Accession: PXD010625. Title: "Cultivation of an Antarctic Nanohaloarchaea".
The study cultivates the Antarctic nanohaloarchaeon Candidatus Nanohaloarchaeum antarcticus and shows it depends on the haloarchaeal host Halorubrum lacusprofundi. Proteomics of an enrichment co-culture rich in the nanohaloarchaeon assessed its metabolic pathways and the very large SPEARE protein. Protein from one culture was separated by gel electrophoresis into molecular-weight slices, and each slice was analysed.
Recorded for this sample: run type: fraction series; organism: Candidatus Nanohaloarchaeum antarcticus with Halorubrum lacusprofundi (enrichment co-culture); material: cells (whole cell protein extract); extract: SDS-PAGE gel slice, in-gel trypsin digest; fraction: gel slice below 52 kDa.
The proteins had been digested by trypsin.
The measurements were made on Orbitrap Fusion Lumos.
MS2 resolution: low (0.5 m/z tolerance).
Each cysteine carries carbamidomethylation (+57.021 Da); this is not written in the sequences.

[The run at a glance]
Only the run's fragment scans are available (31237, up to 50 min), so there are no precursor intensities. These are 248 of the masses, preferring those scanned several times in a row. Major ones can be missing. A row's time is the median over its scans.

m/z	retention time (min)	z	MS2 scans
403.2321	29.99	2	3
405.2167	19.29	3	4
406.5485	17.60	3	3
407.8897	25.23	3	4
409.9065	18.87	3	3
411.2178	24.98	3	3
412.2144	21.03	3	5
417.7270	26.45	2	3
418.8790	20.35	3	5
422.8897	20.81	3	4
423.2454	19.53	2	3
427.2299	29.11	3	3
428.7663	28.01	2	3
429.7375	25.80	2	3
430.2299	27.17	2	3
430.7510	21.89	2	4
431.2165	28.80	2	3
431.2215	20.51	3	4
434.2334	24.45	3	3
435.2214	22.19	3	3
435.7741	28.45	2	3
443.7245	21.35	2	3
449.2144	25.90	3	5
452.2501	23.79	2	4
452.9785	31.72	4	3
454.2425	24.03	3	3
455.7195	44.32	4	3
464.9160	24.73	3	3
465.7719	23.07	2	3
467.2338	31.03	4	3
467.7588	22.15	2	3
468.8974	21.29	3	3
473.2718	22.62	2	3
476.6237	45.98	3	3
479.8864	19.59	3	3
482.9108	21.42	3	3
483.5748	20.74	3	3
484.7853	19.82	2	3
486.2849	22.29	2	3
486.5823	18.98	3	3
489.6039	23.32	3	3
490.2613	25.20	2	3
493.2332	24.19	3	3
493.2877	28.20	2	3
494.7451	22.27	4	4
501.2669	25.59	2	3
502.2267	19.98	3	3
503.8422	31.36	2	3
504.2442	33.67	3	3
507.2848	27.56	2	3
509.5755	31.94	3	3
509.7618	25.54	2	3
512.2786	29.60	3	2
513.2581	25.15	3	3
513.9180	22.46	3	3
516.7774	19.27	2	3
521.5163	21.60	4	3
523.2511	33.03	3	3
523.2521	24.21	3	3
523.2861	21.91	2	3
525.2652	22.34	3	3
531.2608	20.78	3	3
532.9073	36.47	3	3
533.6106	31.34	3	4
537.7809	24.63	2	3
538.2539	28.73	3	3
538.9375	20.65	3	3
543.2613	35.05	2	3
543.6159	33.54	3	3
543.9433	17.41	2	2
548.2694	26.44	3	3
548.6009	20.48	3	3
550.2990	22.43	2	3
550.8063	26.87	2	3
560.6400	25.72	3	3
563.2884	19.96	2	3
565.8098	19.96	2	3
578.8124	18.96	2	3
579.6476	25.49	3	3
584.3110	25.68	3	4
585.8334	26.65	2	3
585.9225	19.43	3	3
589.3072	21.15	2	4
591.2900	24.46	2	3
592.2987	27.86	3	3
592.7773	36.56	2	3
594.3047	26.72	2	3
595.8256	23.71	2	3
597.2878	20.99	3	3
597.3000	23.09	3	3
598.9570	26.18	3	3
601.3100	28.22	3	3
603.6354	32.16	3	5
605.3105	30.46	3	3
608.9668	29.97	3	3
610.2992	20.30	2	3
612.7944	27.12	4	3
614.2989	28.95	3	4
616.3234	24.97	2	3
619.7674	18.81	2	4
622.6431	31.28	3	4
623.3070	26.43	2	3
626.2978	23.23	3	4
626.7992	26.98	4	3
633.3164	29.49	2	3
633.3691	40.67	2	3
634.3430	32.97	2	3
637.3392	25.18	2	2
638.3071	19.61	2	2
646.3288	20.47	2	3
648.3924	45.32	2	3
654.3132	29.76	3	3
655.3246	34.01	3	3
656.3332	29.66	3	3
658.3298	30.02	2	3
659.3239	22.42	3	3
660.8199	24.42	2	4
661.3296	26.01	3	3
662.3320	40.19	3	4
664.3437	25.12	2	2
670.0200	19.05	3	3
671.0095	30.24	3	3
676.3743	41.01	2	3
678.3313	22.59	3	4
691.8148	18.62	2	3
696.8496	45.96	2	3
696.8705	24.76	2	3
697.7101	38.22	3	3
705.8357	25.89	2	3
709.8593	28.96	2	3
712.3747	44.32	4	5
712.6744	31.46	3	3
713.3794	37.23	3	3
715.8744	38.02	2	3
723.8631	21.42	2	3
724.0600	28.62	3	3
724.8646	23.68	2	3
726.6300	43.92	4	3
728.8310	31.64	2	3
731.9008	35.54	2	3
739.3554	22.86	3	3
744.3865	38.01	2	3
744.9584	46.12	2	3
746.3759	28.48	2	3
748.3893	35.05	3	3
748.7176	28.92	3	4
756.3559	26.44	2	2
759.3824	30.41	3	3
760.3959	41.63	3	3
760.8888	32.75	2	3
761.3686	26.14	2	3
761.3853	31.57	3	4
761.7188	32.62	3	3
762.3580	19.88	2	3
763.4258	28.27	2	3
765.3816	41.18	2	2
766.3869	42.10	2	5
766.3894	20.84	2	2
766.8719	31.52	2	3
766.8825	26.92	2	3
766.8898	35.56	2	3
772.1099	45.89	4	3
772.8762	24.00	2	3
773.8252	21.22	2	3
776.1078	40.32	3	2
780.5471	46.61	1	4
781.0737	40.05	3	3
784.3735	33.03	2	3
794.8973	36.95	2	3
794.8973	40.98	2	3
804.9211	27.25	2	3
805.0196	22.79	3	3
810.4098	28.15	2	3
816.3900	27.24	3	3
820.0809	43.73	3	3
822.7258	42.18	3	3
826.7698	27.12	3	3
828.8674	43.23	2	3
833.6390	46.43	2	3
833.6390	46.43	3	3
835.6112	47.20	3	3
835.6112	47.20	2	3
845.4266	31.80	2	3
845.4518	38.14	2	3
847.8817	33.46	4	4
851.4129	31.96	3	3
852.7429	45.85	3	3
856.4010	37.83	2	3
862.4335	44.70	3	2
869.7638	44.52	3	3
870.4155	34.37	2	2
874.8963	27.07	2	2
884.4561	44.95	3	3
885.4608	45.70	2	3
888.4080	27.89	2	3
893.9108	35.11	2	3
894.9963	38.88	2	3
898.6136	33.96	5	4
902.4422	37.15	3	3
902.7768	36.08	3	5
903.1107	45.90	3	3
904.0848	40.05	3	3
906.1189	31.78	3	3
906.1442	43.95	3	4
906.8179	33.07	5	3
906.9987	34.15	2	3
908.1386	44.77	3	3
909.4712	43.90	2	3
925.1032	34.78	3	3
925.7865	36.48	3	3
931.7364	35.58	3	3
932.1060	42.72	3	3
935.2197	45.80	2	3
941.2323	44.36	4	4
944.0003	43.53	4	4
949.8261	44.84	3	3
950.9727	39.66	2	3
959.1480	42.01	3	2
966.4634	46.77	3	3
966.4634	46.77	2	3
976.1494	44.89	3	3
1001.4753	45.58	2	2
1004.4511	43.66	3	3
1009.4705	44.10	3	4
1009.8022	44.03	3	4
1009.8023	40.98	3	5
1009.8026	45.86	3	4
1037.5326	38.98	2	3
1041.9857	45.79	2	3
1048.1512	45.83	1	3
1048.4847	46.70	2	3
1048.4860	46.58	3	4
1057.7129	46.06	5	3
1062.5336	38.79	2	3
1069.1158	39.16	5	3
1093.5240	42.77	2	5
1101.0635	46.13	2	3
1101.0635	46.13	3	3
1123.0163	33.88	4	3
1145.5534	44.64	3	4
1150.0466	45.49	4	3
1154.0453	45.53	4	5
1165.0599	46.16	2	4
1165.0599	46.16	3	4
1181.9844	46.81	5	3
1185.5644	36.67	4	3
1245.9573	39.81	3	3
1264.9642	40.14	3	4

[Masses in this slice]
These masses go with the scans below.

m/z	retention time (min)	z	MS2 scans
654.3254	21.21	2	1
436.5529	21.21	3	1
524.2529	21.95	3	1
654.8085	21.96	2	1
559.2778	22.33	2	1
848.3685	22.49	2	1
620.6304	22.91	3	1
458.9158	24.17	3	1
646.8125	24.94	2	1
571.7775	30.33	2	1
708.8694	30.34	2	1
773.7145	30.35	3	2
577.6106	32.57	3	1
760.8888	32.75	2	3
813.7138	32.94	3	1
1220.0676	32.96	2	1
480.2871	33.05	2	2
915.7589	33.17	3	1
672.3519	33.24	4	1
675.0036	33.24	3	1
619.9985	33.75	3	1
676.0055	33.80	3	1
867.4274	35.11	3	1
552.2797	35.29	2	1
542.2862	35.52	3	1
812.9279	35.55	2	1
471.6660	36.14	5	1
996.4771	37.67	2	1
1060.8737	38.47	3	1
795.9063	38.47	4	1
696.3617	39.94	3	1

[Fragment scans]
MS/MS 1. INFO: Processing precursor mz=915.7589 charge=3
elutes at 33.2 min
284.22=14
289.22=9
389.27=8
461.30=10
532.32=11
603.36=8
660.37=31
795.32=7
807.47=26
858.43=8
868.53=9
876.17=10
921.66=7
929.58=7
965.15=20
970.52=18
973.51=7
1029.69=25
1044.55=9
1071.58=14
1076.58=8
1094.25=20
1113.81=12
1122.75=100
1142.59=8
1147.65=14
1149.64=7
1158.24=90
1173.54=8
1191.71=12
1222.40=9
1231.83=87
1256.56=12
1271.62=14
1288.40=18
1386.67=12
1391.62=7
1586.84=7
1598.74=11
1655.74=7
Annotated peaks:
y_3	289.22
y_5	461.30
y_6	532.32
y_7	603.36
y_8	660.37
y_9	807.47
y_10	970.52
y_11	1071.58
y_12	1142.59
y_13	1271.62
y_14	1386.67
y_16	1598.74
y_18(2+)	921.66
y_19(2+)	965.15
y_20(2+)	1029.69
y_21(2+)	1094.25
y_22(2+)	1122.75
y_23(2+)	1158.24
y_24(2+)	1231.83
y_25(2+)	1288.40
b_3	284.22
b_11	1147.65
b_10-H2O	973.51
b_15-NH3	1586.84
Candidate peptides:
1. GIIFAGEESSRPDDEATYFGAAGDAAK | very high, 99%

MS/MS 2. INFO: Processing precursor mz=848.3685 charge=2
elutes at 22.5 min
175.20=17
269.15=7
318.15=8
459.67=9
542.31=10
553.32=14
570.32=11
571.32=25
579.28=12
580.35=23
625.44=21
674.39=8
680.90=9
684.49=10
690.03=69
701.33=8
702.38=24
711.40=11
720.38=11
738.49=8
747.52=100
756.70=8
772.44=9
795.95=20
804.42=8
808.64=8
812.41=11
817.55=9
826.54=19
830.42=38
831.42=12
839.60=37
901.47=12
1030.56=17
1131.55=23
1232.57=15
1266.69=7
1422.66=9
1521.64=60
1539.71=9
Annotated peaks:
y_1	175.20
y_7(2+)	459.67
y_10(2+)	625.44
y_11(2+)	690.03
y_12(2+)	747.52
b_3	318.15
b_13	1521.64
y_4-NH3	542.31
y_6-NH3	772.44
y_7-NH3	901.47
y_8-NH3	1030.56
y_9-NH3	1131.55
y_10-NH3	1232.57
y_11-H2O(2+)	680.90
y_12-H2O(2+)	738.49
y_13-H2O(2+)	795.95
parent-H2O(2+)	839.60
Candidate peptides:
1. SDDETTEETERIDR | high, 90%

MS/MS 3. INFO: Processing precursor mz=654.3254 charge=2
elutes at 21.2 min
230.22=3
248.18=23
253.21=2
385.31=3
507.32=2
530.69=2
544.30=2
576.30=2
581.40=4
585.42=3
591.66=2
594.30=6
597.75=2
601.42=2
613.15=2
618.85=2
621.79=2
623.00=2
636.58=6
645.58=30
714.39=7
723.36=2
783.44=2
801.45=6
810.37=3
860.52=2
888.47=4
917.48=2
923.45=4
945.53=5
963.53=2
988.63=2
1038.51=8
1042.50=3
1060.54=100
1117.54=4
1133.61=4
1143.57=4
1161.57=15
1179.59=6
Annotated peaks:
y_2	248.18
y_5	507.32
y_6	594.30
y_7	723.36
y_8	810.37
y_9	923.45
y_10	1038.51
y_11(2+)	597.75
b_3	385.31
b_5	585.42
b_6	714.39
b_7	801.45
b_8	888.47
b_9	945.53
b_10	1060.54
b_11	1161.57
y_2-H2O	230.22
y_6-H2O	576.30
b_2-NH3	253.21
b_7-H2O	783.44
b_10-H2O	1042.50
b_11-H2O	1143.57
a_11	1133.61
parent-H2O(2+)	645.58
Candidate peptides:
1. LRDLSESSGDTK | very high, 99%

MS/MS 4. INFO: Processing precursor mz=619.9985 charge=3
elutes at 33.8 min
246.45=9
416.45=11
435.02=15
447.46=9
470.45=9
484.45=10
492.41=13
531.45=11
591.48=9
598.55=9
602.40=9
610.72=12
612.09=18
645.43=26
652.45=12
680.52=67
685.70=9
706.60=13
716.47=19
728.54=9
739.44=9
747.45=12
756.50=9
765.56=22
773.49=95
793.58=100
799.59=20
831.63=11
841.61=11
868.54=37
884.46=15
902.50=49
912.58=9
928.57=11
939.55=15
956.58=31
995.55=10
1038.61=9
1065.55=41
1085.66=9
Annotated peaks:
y_3	416.45
y_4	531.45
y_5	645.43
y_6	716.47
y_7	773.49
y_8	902.50
y_9	1065.55
b_4	484.45
b_6	680.52
b_7	793.58
b_8	956.58
b_9	1085.66
y_7-NH3	756.50
b_11-H2O(2+)	598.55
a_7	765.56
Candidate peptides:
1. DVRIPVIYEGANDIQR | very high, 99%

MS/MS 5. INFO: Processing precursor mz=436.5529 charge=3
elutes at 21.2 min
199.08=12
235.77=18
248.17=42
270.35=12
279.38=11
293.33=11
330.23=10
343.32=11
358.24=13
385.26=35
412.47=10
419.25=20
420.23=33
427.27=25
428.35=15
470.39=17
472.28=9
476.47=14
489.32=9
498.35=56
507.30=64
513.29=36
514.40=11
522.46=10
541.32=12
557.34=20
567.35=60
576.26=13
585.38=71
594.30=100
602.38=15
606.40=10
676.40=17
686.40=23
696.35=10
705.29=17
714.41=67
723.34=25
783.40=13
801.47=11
Same neutral mass as scan 3, in a different charge state and at about the same time. Shared peaks include scan 3's b_3, b_5, b_6, b_7, y_2, y_5, y_6 and y_7.
Annotated peaks:
y_2	248.17
y_4	420.23
y_5	507.30
y_6	594.30
y_7	723.34
b_2	270.35
b_3	385.26
b_4	498.35
b_5	585.38
b_5(2+)	293.33
b_6	714.41
b_7	801.47
y_6-H2O	576.26
y_7-H2O	705.29
b_5-H2O	567.35
b_6-H2O	696.35
b_7-H2O	783.40
a_5	557.34
Candidate peptides:
1. LRDLSESSGDTK | very high, 99%

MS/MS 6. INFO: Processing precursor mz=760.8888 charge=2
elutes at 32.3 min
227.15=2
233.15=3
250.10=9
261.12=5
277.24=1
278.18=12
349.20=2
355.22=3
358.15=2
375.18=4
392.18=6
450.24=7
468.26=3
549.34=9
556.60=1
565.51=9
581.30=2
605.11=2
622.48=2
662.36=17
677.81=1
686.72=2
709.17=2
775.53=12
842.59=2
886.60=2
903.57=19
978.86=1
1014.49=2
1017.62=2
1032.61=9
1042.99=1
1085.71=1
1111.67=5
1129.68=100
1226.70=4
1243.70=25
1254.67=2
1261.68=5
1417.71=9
Annotated peaks:
y_3	349.20
y_4	450.24
y_5	549.34
y_6	662.36
y_7	775.53
y_8	903.57
y_9	1032.61
y_10	1129.68
y_10(2+)	565.51
y_11	1243.70
b_2	278.18
b_3	392.18
y_8-NH3	886.60
y_9-H2O	1014.49
y_10-H2O	1111.67
y_11-NH3	1226.70
b_2-NH3	261.12
b_3-NH3	375.18
a_2	250.10
Candidate peptides:
1. NYNPEQILVTSSR | very high, 99%

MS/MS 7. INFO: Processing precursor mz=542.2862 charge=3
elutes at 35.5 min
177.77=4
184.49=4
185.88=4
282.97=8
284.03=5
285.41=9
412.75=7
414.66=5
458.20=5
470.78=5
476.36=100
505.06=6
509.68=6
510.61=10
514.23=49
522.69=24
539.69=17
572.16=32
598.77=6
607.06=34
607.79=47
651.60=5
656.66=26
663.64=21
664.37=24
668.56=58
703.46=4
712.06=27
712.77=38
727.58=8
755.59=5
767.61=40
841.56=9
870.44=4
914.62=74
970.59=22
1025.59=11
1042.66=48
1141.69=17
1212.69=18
Annotated peaks:
y_4	539.69
y_5	668.56
y_6	767.61
y_7	914.62
y_7(2+)	458.20
y_8	1042.66
y_9	1141.69
y_10	1212.69
y_10(2+)	607.06
y_11(2+)	663.64
y_12(2+)	712.06
y_13(2+)	755.59
b_11(2+)	607.79
y_8-NH3	1025.59
b_8-NH3	841.56
Candidate peptides:
1. DSPLAVQFVEQHVR | very high, 99%

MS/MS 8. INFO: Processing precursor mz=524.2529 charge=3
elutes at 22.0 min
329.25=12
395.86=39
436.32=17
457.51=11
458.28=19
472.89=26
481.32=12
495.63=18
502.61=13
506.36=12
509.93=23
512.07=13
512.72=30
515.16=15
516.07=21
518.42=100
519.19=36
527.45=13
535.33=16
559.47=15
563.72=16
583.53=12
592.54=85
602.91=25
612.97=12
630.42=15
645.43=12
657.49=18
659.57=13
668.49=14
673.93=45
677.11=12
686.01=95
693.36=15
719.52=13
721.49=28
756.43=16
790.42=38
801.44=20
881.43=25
Annotated peaks:
y_4	436.32
y_5	535.33
y_9(2+)	527.45
y_10(3+)	395.86
y_11(2+)	657.49
y_12(2+)	686.01
y_13(2+)	721.49
b_9-H2O(2+)	509.93
b_10-H2O(2+)	559.47
b_12-H2O(2+)	668.49
Candidate peptides:
1. EAGEMRPQHVSMAK | very high, 99%

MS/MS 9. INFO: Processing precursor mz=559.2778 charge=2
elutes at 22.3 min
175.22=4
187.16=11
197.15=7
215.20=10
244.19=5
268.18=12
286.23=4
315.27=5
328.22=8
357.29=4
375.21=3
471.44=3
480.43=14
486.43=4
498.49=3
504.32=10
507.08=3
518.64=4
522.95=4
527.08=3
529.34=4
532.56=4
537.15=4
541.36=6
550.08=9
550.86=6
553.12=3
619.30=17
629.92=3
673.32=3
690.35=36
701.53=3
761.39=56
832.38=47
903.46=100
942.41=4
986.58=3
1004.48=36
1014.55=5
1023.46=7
Annotated peaks:
y_1	175.22
y_3	375.21
y_4	504.32
y_5	619.30
y_6	690.35
y_7	761.39
y_8	832.38
y_9	903.46
y_10	1004.48
b_2	215.20
b_4	357.29
y_6-NH3	673.32
y_10-H2O	986.58
b_2-H2O	197.15
b_3-H2O	268.18
a_2	187.16
parent-H2O(2+)	550.08
Candidate peptides:
1. ITAAAADEAER | very high, 99%

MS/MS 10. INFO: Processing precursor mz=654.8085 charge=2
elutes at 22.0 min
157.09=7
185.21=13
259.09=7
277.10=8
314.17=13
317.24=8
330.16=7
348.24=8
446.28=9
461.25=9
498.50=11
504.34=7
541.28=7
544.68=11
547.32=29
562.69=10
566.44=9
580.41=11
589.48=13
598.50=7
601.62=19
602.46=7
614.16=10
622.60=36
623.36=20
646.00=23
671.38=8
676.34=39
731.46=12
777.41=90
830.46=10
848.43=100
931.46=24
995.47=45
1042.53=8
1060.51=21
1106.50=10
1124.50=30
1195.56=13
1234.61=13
Annotated peaks:
y_3	317.24
y_4	446.28
y_5	547.32
y_6	676.34
y_7	777.41
y_8	848.43
y_9	995.47
y_9(2+)	498.50
y_10	1124.50
y_10(2+)	562.69
y_11	1195.56
y_11(2+)	598.50
b_2	185.21
b_3	314.17
b_4	461.25
y_8-H2O	830.46
y_11-H2O(2+)	589.48
a_5	504.34
y_10-H2O or a_11	1106.50
parent-H2O(2+)	646.00
Candidate peptides:
1. LAEM[+15.9949]ATETEAAR | very high, 99%

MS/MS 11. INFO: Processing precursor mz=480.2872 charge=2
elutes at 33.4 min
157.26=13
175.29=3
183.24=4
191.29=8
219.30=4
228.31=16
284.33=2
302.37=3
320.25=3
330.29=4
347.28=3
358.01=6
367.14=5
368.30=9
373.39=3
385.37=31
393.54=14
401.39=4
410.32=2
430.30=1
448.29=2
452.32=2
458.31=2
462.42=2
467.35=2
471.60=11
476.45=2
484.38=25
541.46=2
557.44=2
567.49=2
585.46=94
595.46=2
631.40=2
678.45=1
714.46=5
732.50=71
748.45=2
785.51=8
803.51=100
Annotated peaks:
y_1	175.29
y_3	385.37
y_4	484.38
y_5	585.46
y_6	732.50
y_7	803.51
b_2	157.26
b_3	228.31
y_3-NH3	368.30
y_5-H2O	567.49
y_6-H2O	714.46
y_7-H2O(2+)	393.54
b_5-H2O	458.31
a_4	347.28
parent-H2O(2+)	471.60
Candidate peptides:
1. GVAFTVPIR | very high, 99%

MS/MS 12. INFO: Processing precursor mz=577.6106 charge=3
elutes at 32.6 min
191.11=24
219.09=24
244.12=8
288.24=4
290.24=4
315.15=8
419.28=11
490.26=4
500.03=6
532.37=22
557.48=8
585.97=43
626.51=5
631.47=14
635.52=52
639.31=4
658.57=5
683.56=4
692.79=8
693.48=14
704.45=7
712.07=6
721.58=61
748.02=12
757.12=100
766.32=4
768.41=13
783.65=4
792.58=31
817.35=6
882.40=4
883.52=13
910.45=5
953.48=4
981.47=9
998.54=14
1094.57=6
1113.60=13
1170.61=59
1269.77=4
Annotated peaks:
y_2	288.24
y_3	419.28
y_4	532.37
y_5	631.47
y_6	768.41
y_7	883.52
y_8	998.54
y_8(2+)	500.03
y_9	1113.60
y_9(2+)	557.48
y_10	1170.61
y_10(2+)	585.97
y_11	1269.77
y_11(2+)	635.52
y_12(2+)	692.79
y_13(2+)	721.58
y_14(2+)	757.12
y_15(2+)	792.58
b_2	219.09
b_3	290.24
y_8-NH3	981.47
y_11-H2O(2+)	626.51
y_14-H2O(2+)	748.02
y_15-H2O(2+)	783.65
a_2	191.11
Candidate peptides:
1. FAAGDVGDDDHVLMLR | very high, 99%

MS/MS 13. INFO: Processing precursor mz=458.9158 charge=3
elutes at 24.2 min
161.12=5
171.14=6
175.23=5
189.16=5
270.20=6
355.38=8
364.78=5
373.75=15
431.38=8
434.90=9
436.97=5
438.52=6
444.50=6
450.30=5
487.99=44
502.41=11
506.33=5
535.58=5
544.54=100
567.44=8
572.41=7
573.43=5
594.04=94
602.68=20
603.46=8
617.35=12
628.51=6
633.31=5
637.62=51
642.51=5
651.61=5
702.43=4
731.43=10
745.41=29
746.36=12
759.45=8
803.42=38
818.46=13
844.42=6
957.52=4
Annotated peaks: none
Candidate peptides: no peptide assigned

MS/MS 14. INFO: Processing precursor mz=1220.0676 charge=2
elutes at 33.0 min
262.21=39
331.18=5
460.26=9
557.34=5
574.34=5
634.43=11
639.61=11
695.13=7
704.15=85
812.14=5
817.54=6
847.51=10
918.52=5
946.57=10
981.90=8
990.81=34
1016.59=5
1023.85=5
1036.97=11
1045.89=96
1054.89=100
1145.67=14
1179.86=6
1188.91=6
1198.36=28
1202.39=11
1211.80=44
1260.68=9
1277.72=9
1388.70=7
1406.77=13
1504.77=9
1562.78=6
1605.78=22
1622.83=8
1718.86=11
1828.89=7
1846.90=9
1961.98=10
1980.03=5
Annotated peaks:
y_2	262.21
y_5	634.43
y_11	1277.72
y_11(2+)	639.61
y_12	1406.77
y_12(2+)	704.15
y_14	1622.83
y_14(2+)	812.14
y_17	1980.03
y_17(2+)	990.81
y_18(2+)	1054.89
b_4	460.26
b_5	557.34
b_7	817.54
b_8	918.52
y_7-NH3	847.51
y_8-NH3	946.57
y_11-NH3	1260.68
y_12-H2O	1388.70
y_12-H2O(2+)	695.13
y_13-NH3	1504.77
y_14-NH3	1605.78
y_15-NH3	1718.86
y_17-H2O	1961.98
y_18-H2O(2+)	1045.89
b_9-NH3	1016.59
b_10-NH3	1145.67
Candidate peptides:
1. [+42.0106]-SSDQPFITDESQVVTETRDSR | very high, 99%

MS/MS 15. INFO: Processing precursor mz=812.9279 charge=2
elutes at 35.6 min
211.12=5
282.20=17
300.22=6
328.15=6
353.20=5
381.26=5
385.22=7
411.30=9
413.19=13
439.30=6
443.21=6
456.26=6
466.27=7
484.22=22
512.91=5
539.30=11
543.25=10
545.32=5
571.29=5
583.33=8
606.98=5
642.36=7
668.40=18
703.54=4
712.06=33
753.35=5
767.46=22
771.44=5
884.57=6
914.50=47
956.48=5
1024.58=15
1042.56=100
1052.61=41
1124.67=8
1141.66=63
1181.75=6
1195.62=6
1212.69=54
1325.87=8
The same neutral mass as scan 7, in a different charge state and at about the same time. Recurring here: scan 7's y_5, y_6, y_7, y_8, y_9, y_10, y_10(2+) and y_12(2+).
Annotated peaks:
y_3	411.30
y_4	539.30
y_5	668.40
y_6	767.46
y_7	914.50
y_8	1042.56
y_9	1141.66
y_9(2+)	571.29
y_10	1212.69
y_10(2+)	606.98
y_11	1325.87
y_12(2+)	712.06
b_3	300.22
b_4	413.19
b_5	484.22
b_6	583.33
y_8-H2O	1024.58
y_8-H2O(2+)	512.91
y_9-NH3	1124.67
y_10-NH3	1195.62
b_3-H2O	282.20
b_5-H2O	466.27
a_4	385.22
a_5	456.26
Candidate peptides:
1. DSPLAVQFVEQHVR | very high, 99%

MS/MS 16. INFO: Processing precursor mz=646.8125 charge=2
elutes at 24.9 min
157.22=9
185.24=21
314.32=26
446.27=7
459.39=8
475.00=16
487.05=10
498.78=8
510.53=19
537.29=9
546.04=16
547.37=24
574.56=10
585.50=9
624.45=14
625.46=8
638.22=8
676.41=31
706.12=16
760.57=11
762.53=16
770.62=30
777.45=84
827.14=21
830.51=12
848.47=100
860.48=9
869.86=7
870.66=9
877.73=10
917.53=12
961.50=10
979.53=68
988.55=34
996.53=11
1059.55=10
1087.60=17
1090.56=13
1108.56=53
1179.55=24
Against scan 10, this peptide measures about 15.99 Da lighter. Shared peaks include that scan's b_2, b_3, y_4, y_5, y_6, y_7 and y_8. Moved by the same mass: that scan's y_9 to 979.53, y_10 to 1108.56, y_11 to 1179.55.
Annotated peaks:
y_4	446.27
y_5	547.37
y_6	676.41
y_7	777.45
y_8	848.47
y_9	979.53
y_10	1108.56
y_11	1179.55
b_2	185.24
b_3	314.32
y_8-H2O	830.51
y_9-H2O	961.50
y_10-H2O(2+)	546.04
a_2 or y_1-H2O	157.22
y_10-H2O or a_11	1090.56
Candidate peptides:
1. LAEMATETEAAR | very high, 99%

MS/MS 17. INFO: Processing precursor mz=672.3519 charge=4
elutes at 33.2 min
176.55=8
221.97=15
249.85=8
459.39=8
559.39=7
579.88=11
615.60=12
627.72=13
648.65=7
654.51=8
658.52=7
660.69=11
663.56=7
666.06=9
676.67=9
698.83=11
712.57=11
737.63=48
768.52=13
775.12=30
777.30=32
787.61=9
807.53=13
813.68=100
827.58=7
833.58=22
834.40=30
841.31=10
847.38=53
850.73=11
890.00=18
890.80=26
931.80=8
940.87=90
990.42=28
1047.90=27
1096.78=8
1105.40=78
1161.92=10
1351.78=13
Annotated peaks:
y_7	768.52
y_11(2+)	648.65
y_12(2+)	712.57
y_13(2+)	777.30
y_14(2+)	833.58
y_15(2+)	890.00
y_16(2+)	940.87
y_16(3+)	627.72
y_17(2+)	990.42
y_17(3+)	660.69
y_18(2+)	1047.90
y_18(3+)	698.83
y_19(2+)	1105.40
y_20(2+)	1161.92
y_20(3+)	775.12
b_14(3+)	559.39
y_16-H2O(2+)	931.80
b_4-H2O	459.39
Candidate peptides:
1. FTDIDDVTLIEKEREIAAINSHR with an M+1 precursor | very high, 99%

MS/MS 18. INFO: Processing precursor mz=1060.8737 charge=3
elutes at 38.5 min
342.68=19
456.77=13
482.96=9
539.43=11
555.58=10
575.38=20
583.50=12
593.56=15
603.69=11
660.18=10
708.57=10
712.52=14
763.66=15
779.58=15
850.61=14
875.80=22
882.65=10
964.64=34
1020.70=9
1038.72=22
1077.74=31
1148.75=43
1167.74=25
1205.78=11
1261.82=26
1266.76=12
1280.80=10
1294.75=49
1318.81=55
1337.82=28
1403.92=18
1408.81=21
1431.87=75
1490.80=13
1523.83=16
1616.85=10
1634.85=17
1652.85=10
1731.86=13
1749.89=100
Annotated peaks:
y_6	593.56
y_8	763.66
y_10	1038.72
y_11	1167.74
y_12	1280.80
y_13	1337.82
y_14	1408.81
y_15	1523.83
y_16	1652.85
y_17	1749.89
y_17(2+)	875.80
b_8	708.57
b_9	779.58
b_10	850.61
b_11	964.64
b_11(2+)	482.96
b_12	1077.74
b_12(2+)	539.43
b_13	1148.75
b_14	1261.82
b_15	1318.81
b_15(2+)	660.18
b_16	1431.87
b_27(2+)	1294.75
y_10-H2O	1020.70
Candidate peptides:
1. GSAGQAVHAANIALGLPEDAGLEFQGLHPVGSP | very high, 99%

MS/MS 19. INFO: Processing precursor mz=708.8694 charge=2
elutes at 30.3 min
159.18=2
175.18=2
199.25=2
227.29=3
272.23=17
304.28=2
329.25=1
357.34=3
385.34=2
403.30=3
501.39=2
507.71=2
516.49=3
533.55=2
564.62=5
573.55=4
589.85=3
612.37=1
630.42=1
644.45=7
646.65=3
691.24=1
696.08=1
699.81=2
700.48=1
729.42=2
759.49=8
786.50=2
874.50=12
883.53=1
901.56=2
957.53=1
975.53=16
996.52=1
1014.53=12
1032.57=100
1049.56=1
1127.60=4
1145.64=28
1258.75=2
Annotated peaks:
y_1	175.18
y_2	304.28
y_3	403.30
y_4	516.49
y_5	644.45
y_6	759.49
y_7	874.50
y_8	975.53
y_9	1032.57
y_10	1145.64
y_10(2+)	573.55
b_2	159.18
b_3	272.23
y_8-H2O	957.53
y_10-H2O	1127.60
b_9-H2O	883.53
a_4	357.34
b_10 or y_9-H2O	1014.53
parent-H2O(2+)	699.81
Candidate peptides:
1. TGLIGTDDQIVER | very high, 99%

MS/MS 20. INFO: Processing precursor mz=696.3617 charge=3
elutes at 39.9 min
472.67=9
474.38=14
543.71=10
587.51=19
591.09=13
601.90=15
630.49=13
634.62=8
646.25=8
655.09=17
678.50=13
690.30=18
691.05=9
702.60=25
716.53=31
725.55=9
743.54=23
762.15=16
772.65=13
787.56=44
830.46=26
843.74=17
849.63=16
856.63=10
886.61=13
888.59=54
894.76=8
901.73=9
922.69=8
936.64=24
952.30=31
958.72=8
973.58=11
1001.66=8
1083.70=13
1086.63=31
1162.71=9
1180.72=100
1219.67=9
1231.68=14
Annotated peaks: none
Candidate peptides: not identified

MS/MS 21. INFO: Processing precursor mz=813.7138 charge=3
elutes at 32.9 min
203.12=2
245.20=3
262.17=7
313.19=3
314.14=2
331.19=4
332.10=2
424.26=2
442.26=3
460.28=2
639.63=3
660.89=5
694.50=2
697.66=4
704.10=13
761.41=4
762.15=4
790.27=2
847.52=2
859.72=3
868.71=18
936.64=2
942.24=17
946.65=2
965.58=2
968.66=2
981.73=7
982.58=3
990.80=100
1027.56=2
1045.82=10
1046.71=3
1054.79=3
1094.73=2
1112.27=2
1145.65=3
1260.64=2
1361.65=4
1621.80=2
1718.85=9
The same neutral mass as scan 14, at another charge and at about the same time. The peaks in common include that scan's b_4, y_2, y_11(2+), y_17(2+) and y_18(2+).
Annotated peaks:
y_2	262.17
y_11(2+)	639.63
y_13(2+)	761.41
y_15(2+)	868.71
y_16(2+)	942.24
y_17(2+)	990.80
y_17(3+)	660.89
y_18(2+)	1054.79
y_19(2+)	1112.27
b_4	460.28
y_2-NH3	245.20
y_15-NH3	1718.85
b_4-H2O	442.26
y_12(2+) or b_6	704.10
y_18-H2O(2+) or y_18-NH3(2+)	1045.82
Candidate peptides:
1. [+42.0106]-SSDQPFITDESQVVTETRDSR | high, 90%

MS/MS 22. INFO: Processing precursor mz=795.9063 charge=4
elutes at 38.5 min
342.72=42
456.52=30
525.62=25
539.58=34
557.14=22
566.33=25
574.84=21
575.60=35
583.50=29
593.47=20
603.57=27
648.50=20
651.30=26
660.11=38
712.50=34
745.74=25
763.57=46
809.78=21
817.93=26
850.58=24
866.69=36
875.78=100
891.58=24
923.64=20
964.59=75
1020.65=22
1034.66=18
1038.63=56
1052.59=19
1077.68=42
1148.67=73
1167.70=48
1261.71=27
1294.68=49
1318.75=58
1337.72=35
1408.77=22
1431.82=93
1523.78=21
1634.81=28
Same neutral mass as scan 18, at another charge and at about the same time. Recurring here: that scan's y_6, y_8, y_10, y_11, y_13, y_14, y_15 and y_17(2+).
Annotated peaks:
y_5	456.52
y_6	593.47
y_8	763.57
y_9	891.58
y_10	1038.63
y_11	1167.70
y_13	1337.72
y_14	1408.77
y_15	1523.78
y_17(2+)	875.78
y_21(2+)	1052.59
b_10	850.58
b_11	964.59
b_12	1077.68
b_12(2+)	539.58
b_13	1148.67
b_13(2+)	574.84
b_14	1261.71
b_15	1318.75
b_15(2+)	660.11
b_16	1431.82
b_27(2+)	1294.68
y_10-H2O	1020.65
y_16-H2O(2+)	817.93
y_17-H2O(2+)	866.69
Candidate peptides:
1. GSAGQAVHAANIALGLPEDAGLEFQGLHPVGSP | very high, 99%

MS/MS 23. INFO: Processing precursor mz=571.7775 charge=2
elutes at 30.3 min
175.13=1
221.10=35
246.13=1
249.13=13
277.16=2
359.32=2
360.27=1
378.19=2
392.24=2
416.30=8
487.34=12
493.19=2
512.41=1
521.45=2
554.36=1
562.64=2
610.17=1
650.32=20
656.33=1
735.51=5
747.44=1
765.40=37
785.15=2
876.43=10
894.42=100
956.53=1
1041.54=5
Annotated peaks:
y_1	175.13
y_2	246.13
y_3	359.32
y_4	416.30
y_5	487.34
y_6	650.32
y_7	765.40
y_8	894.42
y_9	1041.54
b_2	249.13
b_3	378.19
b_4	493.19
b_5	656.33
y_8-H2O	876.43
a_2	221.10
parent-H2O(2+)	562.64
Candidate peptides:
1. TFEDYAGLAR | very high, 99%

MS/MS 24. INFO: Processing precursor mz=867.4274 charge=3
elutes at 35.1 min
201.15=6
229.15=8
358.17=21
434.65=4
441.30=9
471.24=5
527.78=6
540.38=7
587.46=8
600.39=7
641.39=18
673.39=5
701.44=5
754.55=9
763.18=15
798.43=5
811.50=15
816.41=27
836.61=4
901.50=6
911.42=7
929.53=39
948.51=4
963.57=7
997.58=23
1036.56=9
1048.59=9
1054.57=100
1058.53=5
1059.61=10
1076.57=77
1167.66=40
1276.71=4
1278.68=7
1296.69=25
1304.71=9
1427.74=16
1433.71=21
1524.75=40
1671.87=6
Annotated peaks:
y_3	441.30
y_4	540.38
y_5	641.39
y_6	754.55
y_7	811.50
y_8(2+)	434.65
y_9	997.58
y_10	1054.57
y_10(2+)	527.78
y_11	1167.66
y_12	1296.69
y_13	1427.74
y_14	1524.75
y_14(2+)	763.18
y_15	1671.87
y_15(2+)	836.61
b_5	600.39
b_6	701.44
b_7	816.41
b_8	929.53
b_9	1076.57
b_10(2+)	587.46
b_11	1304.71
b_12	1433.71
y_10-H2O	1036.56
y_12-H2O	1278.68
b_7-H2O	798.43
b_8-H2O	911.42
b_9-NH3	1059.61
a_2	229.15
a_6	673.39
a_8	901.50
a_9	1048.59
a_11	1276.71
Candidate peptides:
1. KQDIDTDIFPMEIGEGGITVHER | very high, 99%

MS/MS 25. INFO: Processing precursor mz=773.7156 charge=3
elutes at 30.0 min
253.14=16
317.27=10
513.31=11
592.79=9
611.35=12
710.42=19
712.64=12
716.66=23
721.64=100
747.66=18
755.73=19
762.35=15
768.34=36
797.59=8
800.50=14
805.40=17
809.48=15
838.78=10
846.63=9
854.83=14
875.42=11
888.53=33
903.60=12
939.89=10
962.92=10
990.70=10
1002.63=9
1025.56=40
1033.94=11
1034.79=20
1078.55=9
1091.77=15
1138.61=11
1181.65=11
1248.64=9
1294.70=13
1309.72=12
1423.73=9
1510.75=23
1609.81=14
Annotated peaks:
y_3	317.27
y_8	888.53
y_9	1025.56
y_9(2+)	513.31
y_10	1138.61
y_12	1309.72
y_13	1423.73
y_13(2+)	712.64
y_14	1510.75
y_14(2+)	755.73
y_15	1609.81
y_15(2+)	805.40
y_16(2+)	854.83
y_18(2+)	939.89
y_19(2+)	990.70
y_20(2+)	1033.94
y_21(2+)	1091.77
b_2	253.14
b_6	611.35
b_7	710.42
b_8	809.48
b_12	1181.65
b_13	1294.70
b_14(2+)	716.66
b_16(2+)	838.78
Candidate peptides:
1. HDSTGLVVSNGNLHDEVLDAAR | very high, 99%

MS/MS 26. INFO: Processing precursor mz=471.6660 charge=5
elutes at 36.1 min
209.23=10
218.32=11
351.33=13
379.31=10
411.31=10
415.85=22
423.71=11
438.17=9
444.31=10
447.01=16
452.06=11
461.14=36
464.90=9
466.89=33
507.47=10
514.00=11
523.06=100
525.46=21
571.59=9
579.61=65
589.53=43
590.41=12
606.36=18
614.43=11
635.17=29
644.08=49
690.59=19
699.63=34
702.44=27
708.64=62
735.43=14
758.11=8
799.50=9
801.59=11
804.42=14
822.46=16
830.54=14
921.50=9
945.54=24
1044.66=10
Annotated peaks: none
Candidate peptides: unassigned

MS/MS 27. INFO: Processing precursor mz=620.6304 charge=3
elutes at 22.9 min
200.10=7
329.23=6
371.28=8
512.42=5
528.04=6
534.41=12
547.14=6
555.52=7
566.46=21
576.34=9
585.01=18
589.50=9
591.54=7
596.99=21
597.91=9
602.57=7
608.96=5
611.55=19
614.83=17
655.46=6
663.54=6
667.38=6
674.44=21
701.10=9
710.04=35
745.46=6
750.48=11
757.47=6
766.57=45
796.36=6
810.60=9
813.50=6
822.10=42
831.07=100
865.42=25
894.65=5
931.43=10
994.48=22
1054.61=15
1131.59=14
Annotated peaks:
y_3	371.28
y_4	534.41
y_5	663.54
y_6	750.48
y_7	865.42
y_8	994.48
y_9	1131.59
y_9(2+)	566.46
y_11(2+)	674.44
y_12(2+)	710.04
y_13(2+)	766.57
y_14(2+)	831.07
y_15(3+)	596.99
b_2	200.10
b_3	329.23
b_13(2+)	745.46
y_12-H2O(2+)	701.10
y_13-H2O(2+)	757.47
y_14-H2O(2+)	822.10
parent-H2O(3+)	614.83
Candidate peptides:
1. AKELASEHEDSEYPVR | very high, 99%

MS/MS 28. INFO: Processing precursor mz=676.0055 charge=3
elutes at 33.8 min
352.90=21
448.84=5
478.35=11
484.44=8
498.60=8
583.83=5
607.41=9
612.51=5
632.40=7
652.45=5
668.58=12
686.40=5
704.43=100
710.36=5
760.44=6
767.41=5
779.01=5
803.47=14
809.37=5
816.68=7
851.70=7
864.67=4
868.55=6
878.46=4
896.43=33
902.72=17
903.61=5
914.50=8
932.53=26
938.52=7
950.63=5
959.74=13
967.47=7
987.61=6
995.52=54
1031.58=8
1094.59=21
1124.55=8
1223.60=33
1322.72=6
Annotated peaks:
y_4	478.35
y_5	607.41
y_6	704.43
y_6(2+)	352.90
y_7	803.47
y_8	932.53
y_9	1031.58
b_6	652.45
b_7	767.41
b_8	896.43
b_8(2+)	448.84
b_9	995.52
b_10	1094.59
b_11	1223.60
b_11(2+)	612.51
b_12	1322.72
b_13(2+)	710.36
y_6-H2O	686.40
y_8-H2O	914.50
b_8-H2O	878.46
Candidate peptides:
1. VWASHADEVVEVPEGFVR | very high, 99%

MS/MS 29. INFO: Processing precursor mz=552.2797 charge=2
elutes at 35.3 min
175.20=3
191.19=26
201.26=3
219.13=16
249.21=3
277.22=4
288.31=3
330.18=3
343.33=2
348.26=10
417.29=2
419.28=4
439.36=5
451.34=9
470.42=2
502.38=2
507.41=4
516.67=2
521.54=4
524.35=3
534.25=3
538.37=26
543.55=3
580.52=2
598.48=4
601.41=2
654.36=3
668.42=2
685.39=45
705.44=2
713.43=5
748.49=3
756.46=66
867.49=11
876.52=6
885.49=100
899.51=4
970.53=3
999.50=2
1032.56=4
Annotated peaks:
y_1	175.20
y_2	288.31
y_3	451.34
y_4	538.37
y_5	685.39
y_5(2+)	343.33
y_6	756.46
y_7	885.49
y_8	1032.56
b_2	219.13
b_3	348.26
b_4	419.28
y_5-NH3	668.42
y_7-H2O	867.49
b_2-H2O	201.26
b_3-H2O	330.18
a_2	191.19
Candidate peptides:
1. AFEAFSYLR | very high, 99%

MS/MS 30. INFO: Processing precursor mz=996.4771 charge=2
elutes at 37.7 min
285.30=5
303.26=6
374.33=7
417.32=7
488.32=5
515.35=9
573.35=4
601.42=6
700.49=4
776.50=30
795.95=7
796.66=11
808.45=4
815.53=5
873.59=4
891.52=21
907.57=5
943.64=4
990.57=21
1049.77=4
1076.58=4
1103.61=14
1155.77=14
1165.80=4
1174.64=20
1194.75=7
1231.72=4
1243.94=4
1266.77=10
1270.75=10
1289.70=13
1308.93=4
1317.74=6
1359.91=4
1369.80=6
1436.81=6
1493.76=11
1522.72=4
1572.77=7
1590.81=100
Annotated peaks:
y_4	515.35
y_7	776.50
y_8	891.52
y_9	990.57
y_10	1103.61
y_11	1174.64
y_12	1289.70
y_13	1436.81
y_14	1493.76
y_15	1590.81
y_15(2+)	795.95
b_4	303.26
y_8-H2O	873.59
y_15-H2O	1572.77
b_4-H2O	285.30
a_5	374.33
Candidate peptides:
1. ASSGVPGFDALVDGGFPENR | very high, 99%

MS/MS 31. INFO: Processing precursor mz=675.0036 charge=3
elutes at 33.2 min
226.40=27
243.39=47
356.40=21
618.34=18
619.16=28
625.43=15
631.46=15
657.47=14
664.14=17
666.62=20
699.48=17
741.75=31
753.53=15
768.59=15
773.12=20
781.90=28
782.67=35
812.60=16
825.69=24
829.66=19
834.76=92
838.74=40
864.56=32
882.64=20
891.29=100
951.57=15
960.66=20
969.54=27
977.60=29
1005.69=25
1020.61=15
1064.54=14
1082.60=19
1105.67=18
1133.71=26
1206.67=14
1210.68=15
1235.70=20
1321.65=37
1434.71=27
Annotated peaks:
y_5	625.43
y_6	753.53
y_7	882.64
y_8	969.54
y_9	1082.60
y_10	1210.68
y_13(2+)	741.75
y_15(2+)	834.76
y_16(2+)	891.29
b_2	243.39
b_3	356.40
b_15(2+)	838.74
y_7-H2O	864.56
y_8-H2O	951.57
y_15-H2O(2+)	825.69
b_2-NH3	226.40
b_7-H2O	666.62
Candidate peptides:
1. NQLGEAAEKLSEQYDKIS | very high, 99%

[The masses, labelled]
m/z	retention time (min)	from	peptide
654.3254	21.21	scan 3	LRDLSESSGDTK
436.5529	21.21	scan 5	LRDLSESSGDTK
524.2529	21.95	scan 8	EAGEMRPQHVSMAK
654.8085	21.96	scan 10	LAEM[+15.9949]ATETEAAR
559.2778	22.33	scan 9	ITAAAADEAER
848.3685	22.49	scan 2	SDDETTEETERIDR
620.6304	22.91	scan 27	AKELASEHEDSEYPVR
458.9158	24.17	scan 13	unknown
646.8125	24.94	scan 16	LAEMATETEAAR
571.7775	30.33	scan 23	TFEDYAGLAR
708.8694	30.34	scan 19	TGLIGTDDQIVER
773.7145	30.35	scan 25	HDSTGLVVSNGNLHDEVLDAAR
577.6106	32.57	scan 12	FAAGDVGDDDHVLMLR
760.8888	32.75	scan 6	NYNPEQILVTSSR
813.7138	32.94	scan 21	[+42.0106]-SSDQPFITDESQVVTETRDSR
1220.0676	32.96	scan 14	[+42.0106]-SSDQPFITDESQVVTETRDSR
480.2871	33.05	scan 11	GVAFTVPIR
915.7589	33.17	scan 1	GIIFAGEESSRPDDEATYFGAAGDAAK
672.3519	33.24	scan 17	FTDIDDVTLIEKEREIAAINSHR with an M+1 precursor
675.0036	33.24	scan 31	NQLGEAAEKLSEQYDKIS
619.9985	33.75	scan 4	DVRIPVIYEGANDIQR
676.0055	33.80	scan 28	VWASHADEVVEVPEGFVR
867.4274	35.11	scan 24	KQDIDTDIFPMEIGEGGITVHER
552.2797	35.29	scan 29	AFEAFSYLR
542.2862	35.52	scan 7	DSPLAVQFVEQHVR
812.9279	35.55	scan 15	DSPLAVQFVEQHVR
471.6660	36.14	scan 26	unknown
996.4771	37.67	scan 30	ASSGVPGFDALVDGGFPENR
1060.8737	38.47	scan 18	GSAGQAVHAANIALGLPEDAGLEFQGLHPVGSP
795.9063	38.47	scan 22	GSAGQAVHAANIALGLPEDAGLEFQGLHPVGSP
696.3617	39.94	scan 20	unknown